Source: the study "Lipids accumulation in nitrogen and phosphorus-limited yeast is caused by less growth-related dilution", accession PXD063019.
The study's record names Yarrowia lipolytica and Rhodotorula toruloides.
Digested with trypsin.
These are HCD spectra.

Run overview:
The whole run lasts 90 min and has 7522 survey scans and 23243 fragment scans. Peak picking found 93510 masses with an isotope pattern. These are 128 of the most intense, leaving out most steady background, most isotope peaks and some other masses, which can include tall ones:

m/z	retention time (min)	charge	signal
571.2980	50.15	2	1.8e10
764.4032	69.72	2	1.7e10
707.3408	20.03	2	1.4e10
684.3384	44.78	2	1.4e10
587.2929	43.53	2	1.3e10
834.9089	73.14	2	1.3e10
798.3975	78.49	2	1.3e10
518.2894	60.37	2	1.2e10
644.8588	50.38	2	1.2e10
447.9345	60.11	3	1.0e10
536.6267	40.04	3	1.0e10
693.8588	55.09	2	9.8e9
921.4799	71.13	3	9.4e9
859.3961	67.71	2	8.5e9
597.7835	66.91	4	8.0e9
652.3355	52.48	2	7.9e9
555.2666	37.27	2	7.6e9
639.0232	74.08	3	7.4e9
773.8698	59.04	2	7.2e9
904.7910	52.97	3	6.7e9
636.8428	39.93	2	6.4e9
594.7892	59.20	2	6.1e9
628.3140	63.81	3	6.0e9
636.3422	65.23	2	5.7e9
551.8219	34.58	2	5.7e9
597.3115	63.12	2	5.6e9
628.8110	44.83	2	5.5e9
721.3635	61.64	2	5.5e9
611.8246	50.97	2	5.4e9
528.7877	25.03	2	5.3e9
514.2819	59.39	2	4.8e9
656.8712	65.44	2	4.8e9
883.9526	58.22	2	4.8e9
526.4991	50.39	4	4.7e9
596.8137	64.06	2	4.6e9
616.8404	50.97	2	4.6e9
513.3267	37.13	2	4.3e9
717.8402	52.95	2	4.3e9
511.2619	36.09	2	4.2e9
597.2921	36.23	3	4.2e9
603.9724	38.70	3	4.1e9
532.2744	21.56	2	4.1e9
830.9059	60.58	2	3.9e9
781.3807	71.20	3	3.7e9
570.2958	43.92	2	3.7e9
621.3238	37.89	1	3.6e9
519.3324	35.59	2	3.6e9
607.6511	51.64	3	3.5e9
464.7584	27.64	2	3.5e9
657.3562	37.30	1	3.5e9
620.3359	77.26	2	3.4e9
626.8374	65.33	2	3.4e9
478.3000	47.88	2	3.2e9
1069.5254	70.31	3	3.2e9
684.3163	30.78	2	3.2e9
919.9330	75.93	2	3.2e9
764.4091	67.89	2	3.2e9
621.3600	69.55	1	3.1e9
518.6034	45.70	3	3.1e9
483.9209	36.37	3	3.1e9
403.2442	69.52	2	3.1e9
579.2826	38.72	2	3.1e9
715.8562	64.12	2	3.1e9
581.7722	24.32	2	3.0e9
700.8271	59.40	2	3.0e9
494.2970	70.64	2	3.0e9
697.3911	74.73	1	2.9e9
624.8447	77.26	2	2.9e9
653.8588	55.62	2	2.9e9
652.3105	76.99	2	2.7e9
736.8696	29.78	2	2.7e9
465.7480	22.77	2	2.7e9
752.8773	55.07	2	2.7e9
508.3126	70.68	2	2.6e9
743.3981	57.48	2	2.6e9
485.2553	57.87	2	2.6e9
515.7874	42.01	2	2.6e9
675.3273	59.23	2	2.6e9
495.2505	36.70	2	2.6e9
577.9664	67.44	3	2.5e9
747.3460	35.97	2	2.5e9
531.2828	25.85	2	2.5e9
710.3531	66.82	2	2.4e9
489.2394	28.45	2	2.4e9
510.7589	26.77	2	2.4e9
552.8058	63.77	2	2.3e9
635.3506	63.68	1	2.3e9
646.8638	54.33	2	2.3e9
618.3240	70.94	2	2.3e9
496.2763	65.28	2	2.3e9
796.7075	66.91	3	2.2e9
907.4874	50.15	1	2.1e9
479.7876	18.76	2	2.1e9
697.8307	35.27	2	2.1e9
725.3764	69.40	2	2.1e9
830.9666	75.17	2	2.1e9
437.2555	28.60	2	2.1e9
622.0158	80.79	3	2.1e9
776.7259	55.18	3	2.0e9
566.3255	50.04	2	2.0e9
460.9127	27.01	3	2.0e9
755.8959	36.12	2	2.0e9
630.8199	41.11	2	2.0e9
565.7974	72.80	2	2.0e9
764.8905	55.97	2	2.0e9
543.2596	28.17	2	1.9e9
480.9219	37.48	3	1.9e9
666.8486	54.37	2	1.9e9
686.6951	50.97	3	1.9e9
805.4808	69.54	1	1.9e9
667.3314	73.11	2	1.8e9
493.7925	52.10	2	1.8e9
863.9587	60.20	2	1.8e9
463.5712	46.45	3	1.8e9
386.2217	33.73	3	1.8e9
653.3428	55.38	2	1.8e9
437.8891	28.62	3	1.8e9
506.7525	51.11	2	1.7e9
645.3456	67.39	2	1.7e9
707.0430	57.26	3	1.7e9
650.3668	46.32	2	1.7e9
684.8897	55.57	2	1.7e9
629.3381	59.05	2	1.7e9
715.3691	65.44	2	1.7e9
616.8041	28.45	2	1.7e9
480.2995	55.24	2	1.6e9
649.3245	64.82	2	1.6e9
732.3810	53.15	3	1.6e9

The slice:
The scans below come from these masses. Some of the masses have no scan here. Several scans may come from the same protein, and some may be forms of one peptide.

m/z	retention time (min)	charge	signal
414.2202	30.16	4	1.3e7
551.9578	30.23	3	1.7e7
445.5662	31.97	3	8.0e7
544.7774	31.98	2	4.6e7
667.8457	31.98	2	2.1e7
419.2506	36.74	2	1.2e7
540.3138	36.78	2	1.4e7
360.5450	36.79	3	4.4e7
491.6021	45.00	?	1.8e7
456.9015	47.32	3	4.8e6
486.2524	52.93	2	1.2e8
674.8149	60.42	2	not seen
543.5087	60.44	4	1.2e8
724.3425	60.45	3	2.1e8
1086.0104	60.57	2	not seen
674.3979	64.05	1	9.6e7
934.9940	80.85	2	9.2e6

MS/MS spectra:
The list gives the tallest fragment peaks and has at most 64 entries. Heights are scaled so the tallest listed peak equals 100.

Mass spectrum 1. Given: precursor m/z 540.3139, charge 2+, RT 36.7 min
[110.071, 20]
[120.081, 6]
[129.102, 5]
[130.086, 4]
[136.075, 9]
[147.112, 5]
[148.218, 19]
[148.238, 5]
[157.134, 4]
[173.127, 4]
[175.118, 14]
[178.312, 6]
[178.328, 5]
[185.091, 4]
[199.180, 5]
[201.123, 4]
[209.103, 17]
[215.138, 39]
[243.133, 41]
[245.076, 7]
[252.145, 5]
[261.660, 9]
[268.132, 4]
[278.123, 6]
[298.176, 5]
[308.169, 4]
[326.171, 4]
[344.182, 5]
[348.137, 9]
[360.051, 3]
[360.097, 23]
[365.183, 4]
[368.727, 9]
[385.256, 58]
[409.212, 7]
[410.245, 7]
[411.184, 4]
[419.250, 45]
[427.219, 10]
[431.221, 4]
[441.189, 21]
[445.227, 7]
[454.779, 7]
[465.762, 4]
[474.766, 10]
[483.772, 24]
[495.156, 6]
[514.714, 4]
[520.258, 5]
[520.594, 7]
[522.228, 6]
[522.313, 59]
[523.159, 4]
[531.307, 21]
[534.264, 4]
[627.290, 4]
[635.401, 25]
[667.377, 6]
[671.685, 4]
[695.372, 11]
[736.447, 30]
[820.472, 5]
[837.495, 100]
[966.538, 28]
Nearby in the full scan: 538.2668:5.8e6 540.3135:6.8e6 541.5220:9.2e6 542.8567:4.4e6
Likeliest peptide: IETTLHPLR (confident, 99%)
Peak annotations:
* 110.071 = imm. H
* 175.118 = y1
* 215.138 = a2
* 243.133 = b2
* 261.660 = y4^2
* 326.171 = b3-18
* 344.182 = b3
* 368.727 = y6^2
* 385.256 = y3
* 410.245 = y7-18^2
* 419.250 = y7^2
* 427.219 = b4-18
* 445.227 = b4
* 474.766 = y8-18^2
* 483.772 = y8^2
* 522.313 = y4
* 531.307 = parent-18^2
* 635.401 = y5
* 667.377 = a6
* 695.372 = b6
* 736.447 = y6
* 820.472 = y7-17
* 837.495 = y7
* 966.538 = y8

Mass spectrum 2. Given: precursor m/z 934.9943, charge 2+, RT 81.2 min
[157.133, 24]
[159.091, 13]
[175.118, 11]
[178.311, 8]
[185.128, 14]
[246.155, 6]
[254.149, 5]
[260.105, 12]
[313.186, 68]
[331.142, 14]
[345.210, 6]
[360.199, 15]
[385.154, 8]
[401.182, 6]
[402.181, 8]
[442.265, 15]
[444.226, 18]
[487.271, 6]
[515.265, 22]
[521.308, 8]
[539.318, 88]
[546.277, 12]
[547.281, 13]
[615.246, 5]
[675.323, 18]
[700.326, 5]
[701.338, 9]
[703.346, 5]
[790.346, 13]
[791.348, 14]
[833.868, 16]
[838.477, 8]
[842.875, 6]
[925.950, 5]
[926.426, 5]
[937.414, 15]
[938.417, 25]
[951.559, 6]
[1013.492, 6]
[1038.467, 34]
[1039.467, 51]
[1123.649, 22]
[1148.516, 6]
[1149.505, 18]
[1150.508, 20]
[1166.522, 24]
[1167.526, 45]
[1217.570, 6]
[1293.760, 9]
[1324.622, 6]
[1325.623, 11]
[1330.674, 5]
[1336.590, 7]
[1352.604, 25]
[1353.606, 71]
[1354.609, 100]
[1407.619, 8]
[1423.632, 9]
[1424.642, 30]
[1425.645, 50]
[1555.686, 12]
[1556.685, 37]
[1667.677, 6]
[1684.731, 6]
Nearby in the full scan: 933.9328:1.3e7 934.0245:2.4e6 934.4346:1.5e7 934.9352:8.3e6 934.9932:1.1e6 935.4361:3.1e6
Likeliest peptide: ELGEM[+15.9949]GITAIWIPPPTK (confident, 99%)
Peak annotations:
* 159.091 = imm. W
* 345.210 = y3
* 442.265 = y4
* 521.308 = y5-18
* 539.318 = y5
* 615.246 = b6-18
* 838.477 = y7
* 951.559 = y8
* 1013.492 = b10-18
* 1123.649 = y10
* 1217.570 = b11
* 1293.760 = y12
* 1330.674 = b12
Apparently also in the isolation window: AIQMAWQTFDEWNAR [z=2] - y1 175.118, b2 185.128, y2 246.155, b3 313.186, y3 360.199, b4 444.226, b5 515.265, y4 546.277, y5 675.323, b6 701.338, y6 790.346, y7 937.414, y8 1038.467, y9 1166.522, y10 1352.604, y11 1423.632

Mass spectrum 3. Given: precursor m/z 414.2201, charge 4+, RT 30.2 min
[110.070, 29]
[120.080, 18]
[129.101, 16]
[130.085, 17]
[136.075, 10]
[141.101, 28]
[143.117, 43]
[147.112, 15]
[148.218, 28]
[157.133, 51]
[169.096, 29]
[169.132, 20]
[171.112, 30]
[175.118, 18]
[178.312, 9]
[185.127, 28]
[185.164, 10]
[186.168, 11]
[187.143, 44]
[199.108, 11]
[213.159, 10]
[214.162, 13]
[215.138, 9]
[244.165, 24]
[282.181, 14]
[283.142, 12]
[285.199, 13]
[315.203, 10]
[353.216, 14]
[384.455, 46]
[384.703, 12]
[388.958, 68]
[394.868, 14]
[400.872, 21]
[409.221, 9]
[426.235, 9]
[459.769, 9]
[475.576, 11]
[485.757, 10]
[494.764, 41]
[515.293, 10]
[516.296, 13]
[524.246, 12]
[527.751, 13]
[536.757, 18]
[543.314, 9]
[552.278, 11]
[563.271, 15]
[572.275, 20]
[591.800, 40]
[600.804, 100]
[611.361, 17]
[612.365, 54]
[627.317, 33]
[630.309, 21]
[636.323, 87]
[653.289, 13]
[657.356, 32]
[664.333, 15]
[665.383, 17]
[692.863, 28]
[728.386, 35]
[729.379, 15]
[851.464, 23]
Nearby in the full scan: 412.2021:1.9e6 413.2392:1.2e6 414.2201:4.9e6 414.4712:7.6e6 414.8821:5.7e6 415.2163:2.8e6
Likeliest peptide: TPALAPDHWQRPHK (confident, 99%)
Peak annotations:
* 110.070 = imm. H
* 129.101 = y1-18
* 130.085 = y1-17
* 147.112 = y1
* 171.112 = a2
* 199.108 = b2
* 282.181 = int PAL
* 353.216 = int PALA
* 388.958 = y13^4
* 400.872 = y9^3
* 426.235 = y6^2
* 494.764 = y7^2
* 552.278 = y8^2
* 591.800 = y9-18^2
* 600.804 = y9^2
* 627.317 = y10-18^2
* 636.323 = y10^2
* 665.383 = y5
* 692.863 = y11^2
* 728.386 = y12^2
* 851.464 = y6

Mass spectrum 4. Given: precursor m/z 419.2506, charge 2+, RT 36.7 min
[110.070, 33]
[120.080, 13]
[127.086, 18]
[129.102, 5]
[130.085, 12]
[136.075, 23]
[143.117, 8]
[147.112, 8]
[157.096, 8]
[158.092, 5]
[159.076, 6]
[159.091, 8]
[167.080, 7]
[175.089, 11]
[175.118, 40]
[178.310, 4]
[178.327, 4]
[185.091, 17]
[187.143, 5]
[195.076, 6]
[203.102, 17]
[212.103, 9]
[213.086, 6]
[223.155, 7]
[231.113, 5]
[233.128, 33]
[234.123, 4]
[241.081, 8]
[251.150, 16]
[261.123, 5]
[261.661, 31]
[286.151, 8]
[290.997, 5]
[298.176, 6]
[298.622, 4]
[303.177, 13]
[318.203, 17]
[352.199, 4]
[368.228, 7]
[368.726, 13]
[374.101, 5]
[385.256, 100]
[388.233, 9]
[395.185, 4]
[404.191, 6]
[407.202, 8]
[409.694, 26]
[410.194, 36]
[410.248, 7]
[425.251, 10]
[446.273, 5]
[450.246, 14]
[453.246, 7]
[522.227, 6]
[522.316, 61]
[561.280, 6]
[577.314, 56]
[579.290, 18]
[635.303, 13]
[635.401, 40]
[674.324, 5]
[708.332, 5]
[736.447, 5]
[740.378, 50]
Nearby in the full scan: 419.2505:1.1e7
Compared with scan 1, the neutral mass is about 242.13 Da lighter. Recurring here: that scan's y1, y3, y4, y4^2, y5, y6 and y6^2. Shifted by that mass: that scan's b4 to 203.102 (b2 here), b6 to 453.246 (b4 here).
Likeliest peptide: TTLHPLR (confident, 98%)
Peak annotations:
* 110.070 = imm. H
* 158.092 = y1-17
* 175.118 = y1
* 185.091 = b2-18
* 203.102 = b2
* 223.155 = int LH-28
* 251.150 = int LH
* 261.661 = y4^2
* 298.176 = b3-18
* 318.203 = y5^2
* 352.199 = int TLH
* 368.228 = y3-17
* 368.726 = y6^2
* 385.256 = y3
* 410.248 = parent-18^2
* 425.251 = a4
* 453.246 = b4
* 522.316 = y4
* 635.401 = y5
* 736.447 = y6

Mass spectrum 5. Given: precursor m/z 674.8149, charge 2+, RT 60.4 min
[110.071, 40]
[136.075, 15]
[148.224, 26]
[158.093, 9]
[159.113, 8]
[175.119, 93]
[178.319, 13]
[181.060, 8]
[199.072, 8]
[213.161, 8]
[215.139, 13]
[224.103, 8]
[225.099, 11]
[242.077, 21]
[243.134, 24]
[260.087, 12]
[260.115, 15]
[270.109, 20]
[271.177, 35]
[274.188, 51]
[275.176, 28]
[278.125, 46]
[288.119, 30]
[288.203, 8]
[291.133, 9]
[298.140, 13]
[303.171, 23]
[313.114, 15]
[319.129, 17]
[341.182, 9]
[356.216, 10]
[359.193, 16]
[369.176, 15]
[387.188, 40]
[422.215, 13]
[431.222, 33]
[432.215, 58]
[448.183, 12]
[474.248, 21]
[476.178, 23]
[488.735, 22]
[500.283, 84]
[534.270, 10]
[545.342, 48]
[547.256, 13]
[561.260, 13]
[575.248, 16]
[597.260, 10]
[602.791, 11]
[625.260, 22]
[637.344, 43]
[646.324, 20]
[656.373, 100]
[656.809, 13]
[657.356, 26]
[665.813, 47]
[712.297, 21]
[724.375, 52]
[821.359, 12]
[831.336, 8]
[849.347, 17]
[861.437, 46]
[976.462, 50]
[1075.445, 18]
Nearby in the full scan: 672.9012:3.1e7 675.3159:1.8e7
Likeliest peptide: GSDIDHSHPEVR (confident, 99%)
Peak annotations:
* 110.071 = imm. H
* 158.093 = y1-17
* 175.119 = y1
* 225.099 = int HS
* 242.077 = b3-18
* 260.087 = b3
* 274.188 = y2
* 422.215 = y7-18^2
* 431.222 = y7^2
* 488.735 = y8^2
* 500.283 = y4
* 597.260 = a6
* 602.791 = y10^2
* 625.260 = b6
* 637.344 = y5
* 665.813 = parent-18^2
* 712.297 = b7
* 724.375 = y6
* 821.359 = a8
* 831.336 = b8-18
* 849.347 = b8
* 861.437 = y7
* 976.462 = y8
* 1075.445 = b10

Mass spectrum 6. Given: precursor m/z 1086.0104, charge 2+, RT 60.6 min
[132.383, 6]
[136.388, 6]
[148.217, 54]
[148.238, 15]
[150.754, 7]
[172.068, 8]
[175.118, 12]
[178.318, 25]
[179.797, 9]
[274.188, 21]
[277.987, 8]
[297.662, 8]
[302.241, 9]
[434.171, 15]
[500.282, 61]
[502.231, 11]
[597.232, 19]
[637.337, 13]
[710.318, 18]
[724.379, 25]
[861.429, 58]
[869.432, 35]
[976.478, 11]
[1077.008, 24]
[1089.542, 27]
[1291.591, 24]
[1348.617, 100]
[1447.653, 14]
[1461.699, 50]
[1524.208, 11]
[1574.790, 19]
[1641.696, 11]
Relative to scan 5, this peptide measures about 822.39 Da heavier. The peaks in common include that scan's y1, y2, y4, y5, y6, y7 and y8. Shifted by that mass: that scan's b6 to 1447.653 (b13 here).
Likeliest peptide: GNFDYLLGSDIDHSHPEVR (confident, 99%)
Peak annotations:
* 172.068 = b2
* 175.118 = y1
* 274.188 = y2
* 434.171 = b4
* 500.282 = y4
* 597.232 = b5
* 637.337 = y5
* 710.318 = b6
* 724.379 = y6
* 861.429 = y7
* 869.432 = y15^2
* 976.478 = y8
* 1077.008 = parent-18^2
* 1089.542 = y9
* 1291.591 = y11
* 1348.617 = y12
* 1447.653 = b13
* 1461.699 = y13
* 1574.790 = y14

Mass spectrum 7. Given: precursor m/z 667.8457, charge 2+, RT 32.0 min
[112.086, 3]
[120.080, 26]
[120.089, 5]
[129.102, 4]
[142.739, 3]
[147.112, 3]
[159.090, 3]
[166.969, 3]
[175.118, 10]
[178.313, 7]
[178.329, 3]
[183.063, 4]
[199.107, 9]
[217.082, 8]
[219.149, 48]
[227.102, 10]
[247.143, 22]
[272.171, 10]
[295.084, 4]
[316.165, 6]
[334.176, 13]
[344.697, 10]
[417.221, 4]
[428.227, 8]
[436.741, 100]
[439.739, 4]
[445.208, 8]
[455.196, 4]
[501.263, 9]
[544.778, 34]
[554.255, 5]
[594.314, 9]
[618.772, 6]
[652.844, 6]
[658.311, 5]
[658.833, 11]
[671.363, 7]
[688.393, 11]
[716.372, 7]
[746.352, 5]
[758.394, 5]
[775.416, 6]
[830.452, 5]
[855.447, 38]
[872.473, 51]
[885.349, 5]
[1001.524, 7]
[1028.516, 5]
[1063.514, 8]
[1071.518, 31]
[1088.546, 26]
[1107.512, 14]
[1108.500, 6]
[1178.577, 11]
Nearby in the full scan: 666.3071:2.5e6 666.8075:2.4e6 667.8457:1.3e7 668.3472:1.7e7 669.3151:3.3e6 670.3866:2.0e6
Likeliest peptide: FVSEPSPYRPR (confident, 99%)
Peak annotations:
* 112.086 = imm. R-17
* 120.080 = imm. F
* 175.118 = y1
* 199.107 = int EP-28
* 217.082 = int SE
* 219.149 = a2
* 227.102 = int EP
* 247.143 = b2
* 272.171 = y2
* 316.165 = b3-18
* 334.176 = b3
* 344.697 = y5^2
* 417.221 = int PYR
* 428.227 = y7-17^2
* 436.741 = y7^2
* 445.208 = b4-18
* 501.263 = y8^2
* 544.778 = y9^2
* 594.314 = y10^2
* 658.833 = parent-18^2
* 671.363 = y5-17
* 688.393 = y5
* 758.394 = y6-17
* 775.416 = y6
* 855.447 = y7-17
* 872.473 = y7
* 1001.524 = y8
* 1063.514 = b9
* 1071.518 = y9-17
* 1088.546 = y9

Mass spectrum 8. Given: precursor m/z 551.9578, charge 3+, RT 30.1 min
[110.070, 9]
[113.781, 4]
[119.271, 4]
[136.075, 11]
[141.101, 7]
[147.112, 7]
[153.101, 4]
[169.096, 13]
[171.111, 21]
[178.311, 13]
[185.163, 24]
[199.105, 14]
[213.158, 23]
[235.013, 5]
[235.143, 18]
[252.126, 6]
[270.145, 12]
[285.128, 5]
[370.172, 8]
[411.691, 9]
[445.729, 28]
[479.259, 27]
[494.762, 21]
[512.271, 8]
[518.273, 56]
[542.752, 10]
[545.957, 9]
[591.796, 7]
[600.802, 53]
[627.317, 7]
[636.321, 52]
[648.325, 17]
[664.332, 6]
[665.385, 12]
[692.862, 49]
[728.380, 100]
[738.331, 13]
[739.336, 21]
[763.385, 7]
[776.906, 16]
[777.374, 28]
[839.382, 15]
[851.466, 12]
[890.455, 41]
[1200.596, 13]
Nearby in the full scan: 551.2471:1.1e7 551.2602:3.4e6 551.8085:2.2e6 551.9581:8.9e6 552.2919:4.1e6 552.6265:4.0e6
The same neutral mass as scan 3, in a different charge state and at about the same time. Recurring here: scan 3's y1, y5, y6, y7^2, y9^2, y10^2, y11^2 and y12^2.
Likeliest peptide: TPALAPDHWQRPHK (confident, 99%)
Peak annotations:
* 110.070 = imm. H
* 141.101 = int PA-28
* 147.112 = y1
* 169.096 = int PA
* 171.111 = a2
* 199.105 = b2
* 270.145 = b3
* 494.762 = y7^2
* 518.273 = y13^3
* 545.957 = parent-18^3
* 591.796 = y9-18^2
* 600.802 = y9^2
* 627.317 = y10-18^2
* 636.321 = y10^2
* 665.385 = y5
* 692.862 = y11^2
* 728.380 = y12^2
* 776.906 = y13^2
* 851.466 = y6
* 1200.596 = y9

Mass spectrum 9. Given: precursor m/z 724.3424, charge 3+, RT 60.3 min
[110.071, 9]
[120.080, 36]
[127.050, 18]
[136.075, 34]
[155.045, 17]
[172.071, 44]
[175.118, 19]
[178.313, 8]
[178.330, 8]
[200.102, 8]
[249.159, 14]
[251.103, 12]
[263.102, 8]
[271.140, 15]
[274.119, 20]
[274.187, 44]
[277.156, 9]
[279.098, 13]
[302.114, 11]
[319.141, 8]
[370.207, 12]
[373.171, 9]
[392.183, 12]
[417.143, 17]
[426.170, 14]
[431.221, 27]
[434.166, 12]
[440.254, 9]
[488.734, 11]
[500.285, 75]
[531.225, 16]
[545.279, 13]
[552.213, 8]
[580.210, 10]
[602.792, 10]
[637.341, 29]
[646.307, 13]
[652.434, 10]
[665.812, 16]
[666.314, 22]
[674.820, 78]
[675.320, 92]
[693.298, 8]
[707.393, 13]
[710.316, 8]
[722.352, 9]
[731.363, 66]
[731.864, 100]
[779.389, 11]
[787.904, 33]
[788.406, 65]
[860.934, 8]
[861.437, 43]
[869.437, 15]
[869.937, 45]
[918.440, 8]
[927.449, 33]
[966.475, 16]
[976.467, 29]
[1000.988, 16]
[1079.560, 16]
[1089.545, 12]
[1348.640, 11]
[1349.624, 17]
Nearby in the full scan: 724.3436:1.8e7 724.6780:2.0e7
The same neutral mass as scan 6, in a different charge state and at about the same time. Shared peaks include that scan's y2, y4, y5, y7, y8, y9, y12 and y15^2.
Likeliest peptide: GNFDYLLGSDIDHSHPEVR (confident, 99%)
Peak annotations:
* 110.071 = imm. H
* 120.080 = imm. F
* 136.075 = imm. Y
* 155.045 = b2-17
* 172.071 = b2
* 175.118 = y1
* 249.159 = int YL-28
* 251.103 = int DY-28
* 263.102 = int FD
* 274.187 = y2
* 277.156 = int YL
* 279.098 = int DY
* 302.114 = b3-17
* 319.141 = b3
* 373.171 = int LGSD
* 392.183 = int DYL
* 417.143 = b4-17
* 426.170 = int FDY
* 431.221 = y7^2
* 434.166 = b4
* 488.734 = y8^2
* 500.285 = y4
* 545.279 = y9^2
* 580.210 = b5-17
* 602.792 = y10^2
* 637.341 = y5
* 646.307 = y11^2
* 665.812 = y12-18^2
* 666.314 = y12-17^2
* 674.820 = y12^2
* 675.320 = y12^2+i
* 693.298 = b6-17
* 710.316 = b6
* 722.352 = y13-18^2
* 731.363 = y13^2
* 731.864 = y13^2+i
* 779.389 = y14-17^2
* 787.904 = y14^2
* 860.934 = y15-17^2
* 861.437 = y7
* 869.437 = y15^2
* 918.440 = y16-17^2
* 976.467 = y8
* 1089.545 = y9
* 1348.640 = y12

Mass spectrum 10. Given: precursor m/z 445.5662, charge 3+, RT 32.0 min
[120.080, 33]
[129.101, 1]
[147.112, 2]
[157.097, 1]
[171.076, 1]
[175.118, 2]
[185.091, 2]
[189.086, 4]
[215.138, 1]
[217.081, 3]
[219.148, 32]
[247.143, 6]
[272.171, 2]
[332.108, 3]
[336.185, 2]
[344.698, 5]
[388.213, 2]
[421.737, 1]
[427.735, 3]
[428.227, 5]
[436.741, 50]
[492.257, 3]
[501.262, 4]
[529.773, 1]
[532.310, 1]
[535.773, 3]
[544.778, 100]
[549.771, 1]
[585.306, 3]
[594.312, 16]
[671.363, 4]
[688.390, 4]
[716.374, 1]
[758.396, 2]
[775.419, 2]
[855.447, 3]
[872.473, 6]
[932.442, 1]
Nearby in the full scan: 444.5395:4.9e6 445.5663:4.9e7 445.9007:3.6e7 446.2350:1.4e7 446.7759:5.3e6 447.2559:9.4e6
Same neutral mass as scan 7, in a different charge state and at about the same time. Recurring here: that scan's y5, y5^2, y6, y7, y7^2, y8^2, y9^2 and y10^2.
Likeliest peptide: FVSEPSPYRPR (confident, 99%)
Peak annotations:
* 120.080 = imm. F
* 157.097 = int PS-28
* 175.118 = y1
* 185.091 = int PS
* 189.086 = int SE-28
* 217.081 = int SE
* 219.148 = a2
* 247.143 = b2
* 272.171 = y2
* 336.185 = y5-17^2
* 344.698 = y5^2
* 388.213 = y6^2
* 427.735 = y7-18^2
* 428.227 = y7-17^2
* 436.741 = y7^2
* 492.257 = y8-18^2
* 501.262 = y8^2
* 535.773 = y9-18^2
* 544.778 = y9^2
* 585.306 = y10-18^2
* 594.312 = y10^2
* 671.363 = y5-17
* 688.390 = y5
* 758.396 = y6-17
* 775.419 = y6
* 855.447 = y7-17
* 872.473 = y7

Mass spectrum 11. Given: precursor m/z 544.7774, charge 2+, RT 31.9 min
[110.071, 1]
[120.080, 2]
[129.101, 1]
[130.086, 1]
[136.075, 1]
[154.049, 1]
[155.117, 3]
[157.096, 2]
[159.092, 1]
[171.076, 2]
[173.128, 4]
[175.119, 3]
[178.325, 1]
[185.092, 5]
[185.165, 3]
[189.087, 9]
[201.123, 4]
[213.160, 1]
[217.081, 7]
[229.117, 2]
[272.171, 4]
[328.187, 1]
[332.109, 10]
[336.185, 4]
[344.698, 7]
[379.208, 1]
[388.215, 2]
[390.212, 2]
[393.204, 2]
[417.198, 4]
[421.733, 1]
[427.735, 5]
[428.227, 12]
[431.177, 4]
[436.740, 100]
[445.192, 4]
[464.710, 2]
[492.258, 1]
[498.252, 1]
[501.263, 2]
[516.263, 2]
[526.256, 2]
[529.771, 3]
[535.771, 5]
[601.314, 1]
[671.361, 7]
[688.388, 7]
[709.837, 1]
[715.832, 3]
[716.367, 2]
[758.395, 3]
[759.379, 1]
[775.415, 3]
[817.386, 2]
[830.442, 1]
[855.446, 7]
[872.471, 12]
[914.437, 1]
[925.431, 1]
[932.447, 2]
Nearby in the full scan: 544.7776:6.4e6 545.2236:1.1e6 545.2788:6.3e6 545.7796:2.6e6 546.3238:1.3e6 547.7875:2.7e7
Against scan 10, this peptide measures about 246.14 Da lighter. The two peak together, so the shorter may have broken off the longer in the ion source. Recurring here: scan 10's y2, y5, y5^2, y6, y6^2, y7, y7^2 and y8^2.
Likeliest peptide: SEPSPYRPR (confident, 99%)
Peak annotations:
* 136.075 = imm. Y
* 157.096 = int PS-28
* 175.119 = y1
* 185.092 = int PS
* 189.087 = a2
* 217.081 = b2
* 272.171 = y2
* 336.185 = y5-17^2
* 344.698 = y5^2
* 379.208 = y6-18^2
* 388.215 = y6^2
* 427.735 = y7-18^2
* 428.227 = y7-17^2
* 436.740 = y7^2
* 492.258 = y8-18^2
* 501.263 = y8^2
* 535.771 = parent-18^2
* 671.361 = y5-17
* 688.388 = y5
* 758.395 = y6-17
* 775.415 = y6
* 817.386 = b7
* 855.446 = y7-17
* 872.471 = y7
* 914.437 = b8

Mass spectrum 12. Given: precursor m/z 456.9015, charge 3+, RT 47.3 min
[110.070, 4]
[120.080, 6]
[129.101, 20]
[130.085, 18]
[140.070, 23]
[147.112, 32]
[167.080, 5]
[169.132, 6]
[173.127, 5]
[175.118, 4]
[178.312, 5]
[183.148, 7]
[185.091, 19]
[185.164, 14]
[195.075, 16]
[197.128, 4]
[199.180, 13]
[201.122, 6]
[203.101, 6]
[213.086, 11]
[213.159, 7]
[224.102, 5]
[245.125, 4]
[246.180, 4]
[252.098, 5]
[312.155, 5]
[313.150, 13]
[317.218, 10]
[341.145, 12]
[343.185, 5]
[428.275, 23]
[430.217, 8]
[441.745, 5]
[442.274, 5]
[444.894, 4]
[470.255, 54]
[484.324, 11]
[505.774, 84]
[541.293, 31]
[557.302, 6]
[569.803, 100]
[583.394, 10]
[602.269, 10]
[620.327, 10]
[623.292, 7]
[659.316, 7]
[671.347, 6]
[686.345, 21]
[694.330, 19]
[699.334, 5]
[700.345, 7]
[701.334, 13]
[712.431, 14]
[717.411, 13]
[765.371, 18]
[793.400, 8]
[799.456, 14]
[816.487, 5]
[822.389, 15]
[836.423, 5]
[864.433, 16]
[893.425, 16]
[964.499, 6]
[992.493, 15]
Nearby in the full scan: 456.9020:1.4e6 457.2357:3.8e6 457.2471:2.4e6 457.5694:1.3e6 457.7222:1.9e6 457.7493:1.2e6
Likeliest peptide: ETGAAGFRFDAVK (confident, 99%)
Peak annotations:
* 120.080 = imm. F
* 129.101 = y1-18
* 130.085 = y1-17
* 147.112 = y1
* 203.101 = a2
* 213.086 = b2-18
* 246.180 = y2
* 317.218 = y3
* 341.145 = b4-18
* 441.745 = y7^2
* 470.255 = y8^2
* 505.774 = y9^2
* 541.293 = y10^2
* 569.803 = y11^2
* 620.327 = y12^2

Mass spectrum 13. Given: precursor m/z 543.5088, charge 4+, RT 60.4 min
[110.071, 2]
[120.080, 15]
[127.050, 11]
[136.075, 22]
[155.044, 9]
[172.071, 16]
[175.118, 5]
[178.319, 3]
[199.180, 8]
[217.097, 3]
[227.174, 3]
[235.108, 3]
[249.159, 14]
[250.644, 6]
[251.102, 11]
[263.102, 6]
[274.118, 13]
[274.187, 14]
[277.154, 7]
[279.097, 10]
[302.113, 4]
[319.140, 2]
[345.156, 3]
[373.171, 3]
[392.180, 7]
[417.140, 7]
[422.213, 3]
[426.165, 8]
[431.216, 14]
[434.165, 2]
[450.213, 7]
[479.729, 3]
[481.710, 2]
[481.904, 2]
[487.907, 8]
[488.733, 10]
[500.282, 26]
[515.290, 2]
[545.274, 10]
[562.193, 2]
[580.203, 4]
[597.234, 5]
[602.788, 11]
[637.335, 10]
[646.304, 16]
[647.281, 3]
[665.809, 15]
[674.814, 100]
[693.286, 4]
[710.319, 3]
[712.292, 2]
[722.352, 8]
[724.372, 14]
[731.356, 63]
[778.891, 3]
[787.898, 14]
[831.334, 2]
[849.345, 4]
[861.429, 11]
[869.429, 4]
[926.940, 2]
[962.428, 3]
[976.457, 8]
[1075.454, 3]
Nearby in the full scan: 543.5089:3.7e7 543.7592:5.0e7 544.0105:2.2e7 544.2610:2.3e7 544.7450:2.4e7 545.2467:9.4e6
The same neutral mass as scan 6, at another charge and at about the same time. Recurring here: scan 6's y1, y2, y4, y5, y6, y7, y8 and y15^2.
Likeliest peptide: GNFDYLLGSDIDHSHPEVR (confident, 99%)
Peak annotations:
* 110.071 = imm. H
* 120.080 = imm. F
* 136.075 = imm. Y
* 155.044 = b2-17
* 172.071 = b2
* 175.118 = y1
* 199.180 = int LL-28
* 227.174 = int LL
* 235.108 = int FD-28
* 249.159 = int YL-28
* 250.644 = y4^2
* 251.102 = int DY-28
* 263.102 = int FD
* 274.187 = y2
* 277.154 = int YL
* 279.097 = int DY
* 302.113 = b3-17
* 319.140 = b3
* 373.171 = int LGSD
* 392.180 = int DYL
* 417.140 = b4-17
* 422.213 = y7-18^2
* 426.165 = int FDY
* 431.216 = y7^2
* 434.165 = b4
* 450.213 = y12^3
* 479.729 = y8-18^2
* 487.907 = y13^3
* 488.733 = y8^2
* 500.282 = y4
* 545.274 = y9^2
* 580.203 = b5-17
* 597.234 = b5
* 602.788 = y10^2
* 637.335 = y5
* 646.304 = y11^2
* 665.809 = y12-18^2
* 674.814 = y12^2
* 693.286 = b6-17
* 710.319 = b6
* 722.352 = y13-18^2
* 724.372 = y6
* 731.356 = y13^2
* 778.891 = y14-18^2
* 787.898 = y14^2
* 861.429 = y7
* 869.429 = y15^2
* 926.940 = y16^2
* 976.457 = y8

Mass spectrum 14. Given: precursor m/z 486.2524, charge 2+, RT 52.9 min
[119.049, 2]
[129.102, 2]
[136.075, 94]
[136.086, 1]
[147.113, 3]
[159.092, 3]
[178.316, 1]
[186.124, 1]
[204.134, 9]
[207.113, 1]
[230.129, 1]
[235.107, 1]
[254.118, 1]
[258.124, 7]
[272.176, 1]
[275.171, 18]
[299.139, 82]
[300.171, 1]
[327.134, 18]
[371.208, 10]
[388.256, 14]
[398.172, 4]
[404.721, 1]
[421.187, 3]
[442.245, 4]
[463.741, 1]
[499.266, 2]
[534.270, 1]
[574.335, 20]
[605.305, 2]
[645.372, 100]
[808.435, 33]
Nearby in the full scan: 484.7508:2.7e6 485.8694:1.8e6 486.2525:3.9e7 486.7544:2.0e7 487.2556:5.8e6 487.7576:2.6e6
Likeliest peptide: YYAWLAGK (confident, 99%)
Peak annotations:
* 129.102 = y1-18
* 136.075 = imm. Y
* 147.113 = y1
* 159.092 = imm. W
* 186.124 = y2-18
* 204.134 = y2
* 207.113 = int YA-28
* 230.129 = int AW-28
* 235.107 = int YA
* 258.124 = int AW
* 272.176 = int WL-28
* 275.171 = y3
* 299.139 = a2
* 300.171 = int WL
* 327.134 = b2
* 371.208 = int AWL
* 388.256 = y4
* 398.172 = b3
* 404.721 = y7^2
* 421.187 = int YAW
* 442.245 = int AWLA
* 534.270 = int YAWL
* 574.335 = y5
* 645.372 = y6
* 808.435 = y7

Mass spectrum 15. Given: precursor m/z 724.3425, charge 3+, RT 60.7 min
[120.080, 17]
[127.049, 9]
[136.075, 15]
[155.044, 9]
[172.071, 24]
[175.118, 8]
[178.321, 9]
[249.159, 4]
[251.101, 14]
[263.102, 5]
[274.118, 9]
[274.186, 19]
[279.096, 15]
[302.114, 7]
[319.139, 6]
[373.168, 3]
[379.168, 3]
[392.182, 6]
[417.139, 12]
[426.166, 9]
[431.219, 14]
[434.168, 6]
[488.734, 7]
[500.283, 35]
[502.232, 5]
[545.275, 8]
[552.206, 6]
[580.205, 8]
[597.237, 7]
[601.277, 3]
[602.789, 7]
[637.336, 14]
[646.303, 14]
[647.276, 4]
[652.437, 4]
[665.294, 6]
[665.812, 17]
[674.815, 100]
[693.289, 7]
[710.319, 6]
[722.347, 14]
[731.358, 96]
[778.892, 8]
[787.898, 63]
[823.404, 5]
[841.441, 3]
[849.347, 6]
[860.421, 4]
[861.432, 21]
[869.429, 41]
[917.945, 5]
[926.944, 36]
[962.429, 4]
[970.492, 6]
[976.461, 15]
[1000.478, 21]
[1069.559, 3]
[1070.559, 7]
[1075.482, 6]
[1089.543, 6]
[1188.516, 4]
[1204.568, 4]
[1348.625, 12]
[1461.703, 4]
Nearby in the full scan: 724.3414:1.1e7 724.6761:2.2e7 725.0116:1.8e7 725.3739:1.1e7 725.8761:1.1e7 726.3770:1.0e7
The same precursor as scan 9 and at about the same time. The peaks in common include scan 9's y9^2, y10^2, y11^2, y12, y12^2, y13^2, y14^2 and y15^2.
Likeliest peptide: GNFDYLLGSDIDHSHPEVR (confident, 99%)
Peak annotations:
* 120.080 = imm. F
* 136.075 = imm. Y
* 155.044 = b2-17
* 172.071 = b2
* 175.118 = y1
* 251.101 = int DY-28
* 263.102 = int FD
* 274.186 = y2
* 279.096 = int DY
* 302.114 = b3-17
* 319.139 = b3
* 392.182 = int DYL
* 417.139 = b4-17
* 426.166 = int FDY
* 431.219 = y7^2
* 434.168 = b4
* 488.734 = y8^2
* 500.283 = y4
* 545.275 = y9^2
* 580.205 = b5-17
* 597.237 = b5
* 602.789 = y10^2
* 637.336 = y5
* 646.303 = y11^2
* 665.812 = y12-18^2
* 674.815 = y12^2
* 693.289 = b6-17
* 710.319 = b6
* 722.347 = y13-18^2
* 731.358 = y13^2
* 778.892 = y14-18^2
* 787.898 = y14^2
* 823.404 = b7
* 860.421 = y15-18^2
* 861.432 = y7
* 869.429 = y15^2
* 917.945 = y16-18^2
* 926.944 = y16^2
* 976.461 = y8
* 1000.478 = y17^2
* 1089.543 = y9
* 1204.568 = y10
* 1348.625 = y12
* 1461.703 = y13

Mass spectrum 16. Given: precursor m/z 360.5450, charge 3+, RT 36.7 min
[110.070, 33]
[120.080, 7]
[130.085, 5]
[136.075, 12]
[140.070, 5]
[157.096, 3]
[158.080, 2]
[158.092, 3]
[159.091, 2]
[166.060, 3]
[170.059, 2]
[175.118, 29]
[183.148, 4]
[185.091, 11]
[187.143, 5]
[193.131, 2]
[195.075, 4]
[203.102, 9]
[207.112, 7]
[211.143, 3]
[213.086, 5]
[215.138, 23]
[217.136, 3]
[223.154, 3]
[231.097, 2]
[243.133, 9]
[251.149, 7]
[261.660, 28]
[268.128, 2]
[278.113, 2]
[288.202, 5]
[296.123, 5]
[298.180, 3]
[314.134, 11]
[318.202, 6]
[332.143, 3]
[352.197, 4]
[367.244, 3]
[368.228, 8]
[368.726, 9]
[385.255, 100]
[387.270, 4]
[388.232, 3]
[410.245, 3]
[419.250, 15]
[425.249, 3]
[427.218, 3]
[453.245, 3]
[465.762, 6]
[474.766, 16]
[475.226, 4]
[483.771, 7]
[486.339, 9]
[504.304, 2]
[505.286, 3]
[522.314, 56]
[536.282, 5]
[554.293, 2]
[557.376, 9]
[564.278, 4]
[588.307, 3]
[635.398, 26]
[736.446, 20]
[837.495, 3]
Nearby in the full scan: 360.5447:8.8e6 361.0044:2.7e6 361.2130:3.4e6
The same neutral mass as scan 1, at another charge and at about the same time. Shared peaks include scan 1's y4, y4^2, y5, y6, y6^2, y7, y7^2 and y8^2.
Likeliest peptide: IETTLHPLR (confident, 99%)
Peak annotations:
* 110.070 = imm. H
* 158.092 = y1-17
* 175.118 = y1
* 183.148 = int PL-28
* 185.091 = int TT-18
* 193.131 = y3^2
* 203.102 = int TT
* 211.143 = int PL
* 213.086 = int ET-18
* 215.138 = a2
* 223.154 = int LH-28
* 231.097 = int ET
* 243.133 = b2
* 251.149 = int LH
* 261.660 = y4^2
* 288.202 = y2
* 314.134 = int ETT-18
* 318.202 = y5^2
* 332.143 = int ETT
* 352.197 = int TLH
* 367.244 = y3-18
* 368.228 = y3-17
* 368.726 = y6^2
* 385.255 = y3
* 410.245 = y7-18^2
* 419.250 = y7^2
* 427.218 = b4-18
* 453.245 = int TTLH
* 474.766 = y8-18^2
* 483.771 = y8^2
* 504.304 = y4-18
* 505.286 = y4-17
* 522.314 = y4
* 635.398 = y5
* 736.446 = y6
* 837.495 = y7

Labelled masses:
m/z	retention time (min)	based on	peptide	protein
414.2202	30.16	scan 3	TPALAPDHWQRPHK	Pterin-binding domain-containing protein (A0A2T0ABI3)
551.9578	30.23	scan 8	TPALAPDHWQRPHK	Pterin-binding domain-containing protein (A0A2T0ABI3)
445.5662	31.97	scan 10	FVSEPSPYRPR	Inositolphosphorylceramide synthase subunit Kei1-domain containing protein (A0A2T0AI59)
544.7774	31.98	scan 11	SEPSPYRPR	Inositolphosphorylceramide synthase subunit Kei1-domain containing protein (A0A2T0AI59)
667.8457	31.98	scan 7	FVSEPSPYRPR	Inositolphosphorylceramide synthase subunit Kei1-domain containing protein (A0A2T0AI59)
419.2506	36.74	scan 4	TTLHPLR	Pterin-binding domain-containing protein (A0A2T0ABI3)
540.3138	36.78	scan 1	IETTLHPLR	Pterin-binding domain-containing protein (A0A2T0ABI3)
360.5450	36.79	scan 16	IETTLHPLR	Pterin-binding domain-containing protein (A0A2T0ABI3)
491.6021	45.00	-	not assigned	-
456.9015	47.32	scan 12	ETGAAGFRFDAVK	Putative alpha-amylase (A0A2T0AEZ2)
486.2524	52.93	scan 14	YYAWLAGK	Putative alpha-amylase (A0A2T0AEZ2)
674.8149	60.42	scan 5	GSDIDHSHPEVR	Putative alpha-amylase (A0A2T0AEZ2)
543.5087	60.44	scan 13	GNFDYLLGSDIDHSHPEVR	Putative alpha-amylase (A0A2T0AEZ2)
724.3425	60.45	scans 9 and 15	GNFDYLLGSDIDHSHPEVR	Putative alpha-amylase (A0A2T0AEZ2)
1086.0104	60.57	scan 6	GNFDYLLGSDIDHSHPEVR	Putative alpha-amylase (A0A2T0AEZ2)
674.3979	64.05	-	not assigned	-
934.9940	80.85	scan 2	ELGEM[+15.9949]GITAIWIPPPTK	Putative alpha-amylase (A0A2T0AEZ2)

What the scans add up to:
- Scans 1, 3, 4, 8 and 16: 3 peptides of Pterin-binding domain-containing protein (AAT19DRAFT_14377, A0A2T0ABI3). These scans cover residues 16-29 and 391-399 of its 808 residues.
- Scans 2, 5, 6, 9, 12, 13, 14 and 15: 5 peptides of Putative alpha-amylase (AAT19DRAFT_11993, A0A2T0AEZ2). These scans cover residues 54-61, 64-80, 226-244 and 257-269 of its 528 residues.
- Scans 7, 10 and 11: 2 peptides of Inositolphosphorylceramide synthase subunit Kei1-domain containing protein (AAT19DRAFT_8747, A0A2T0AI59). These scans cover residues 305-315 of its 479 residues.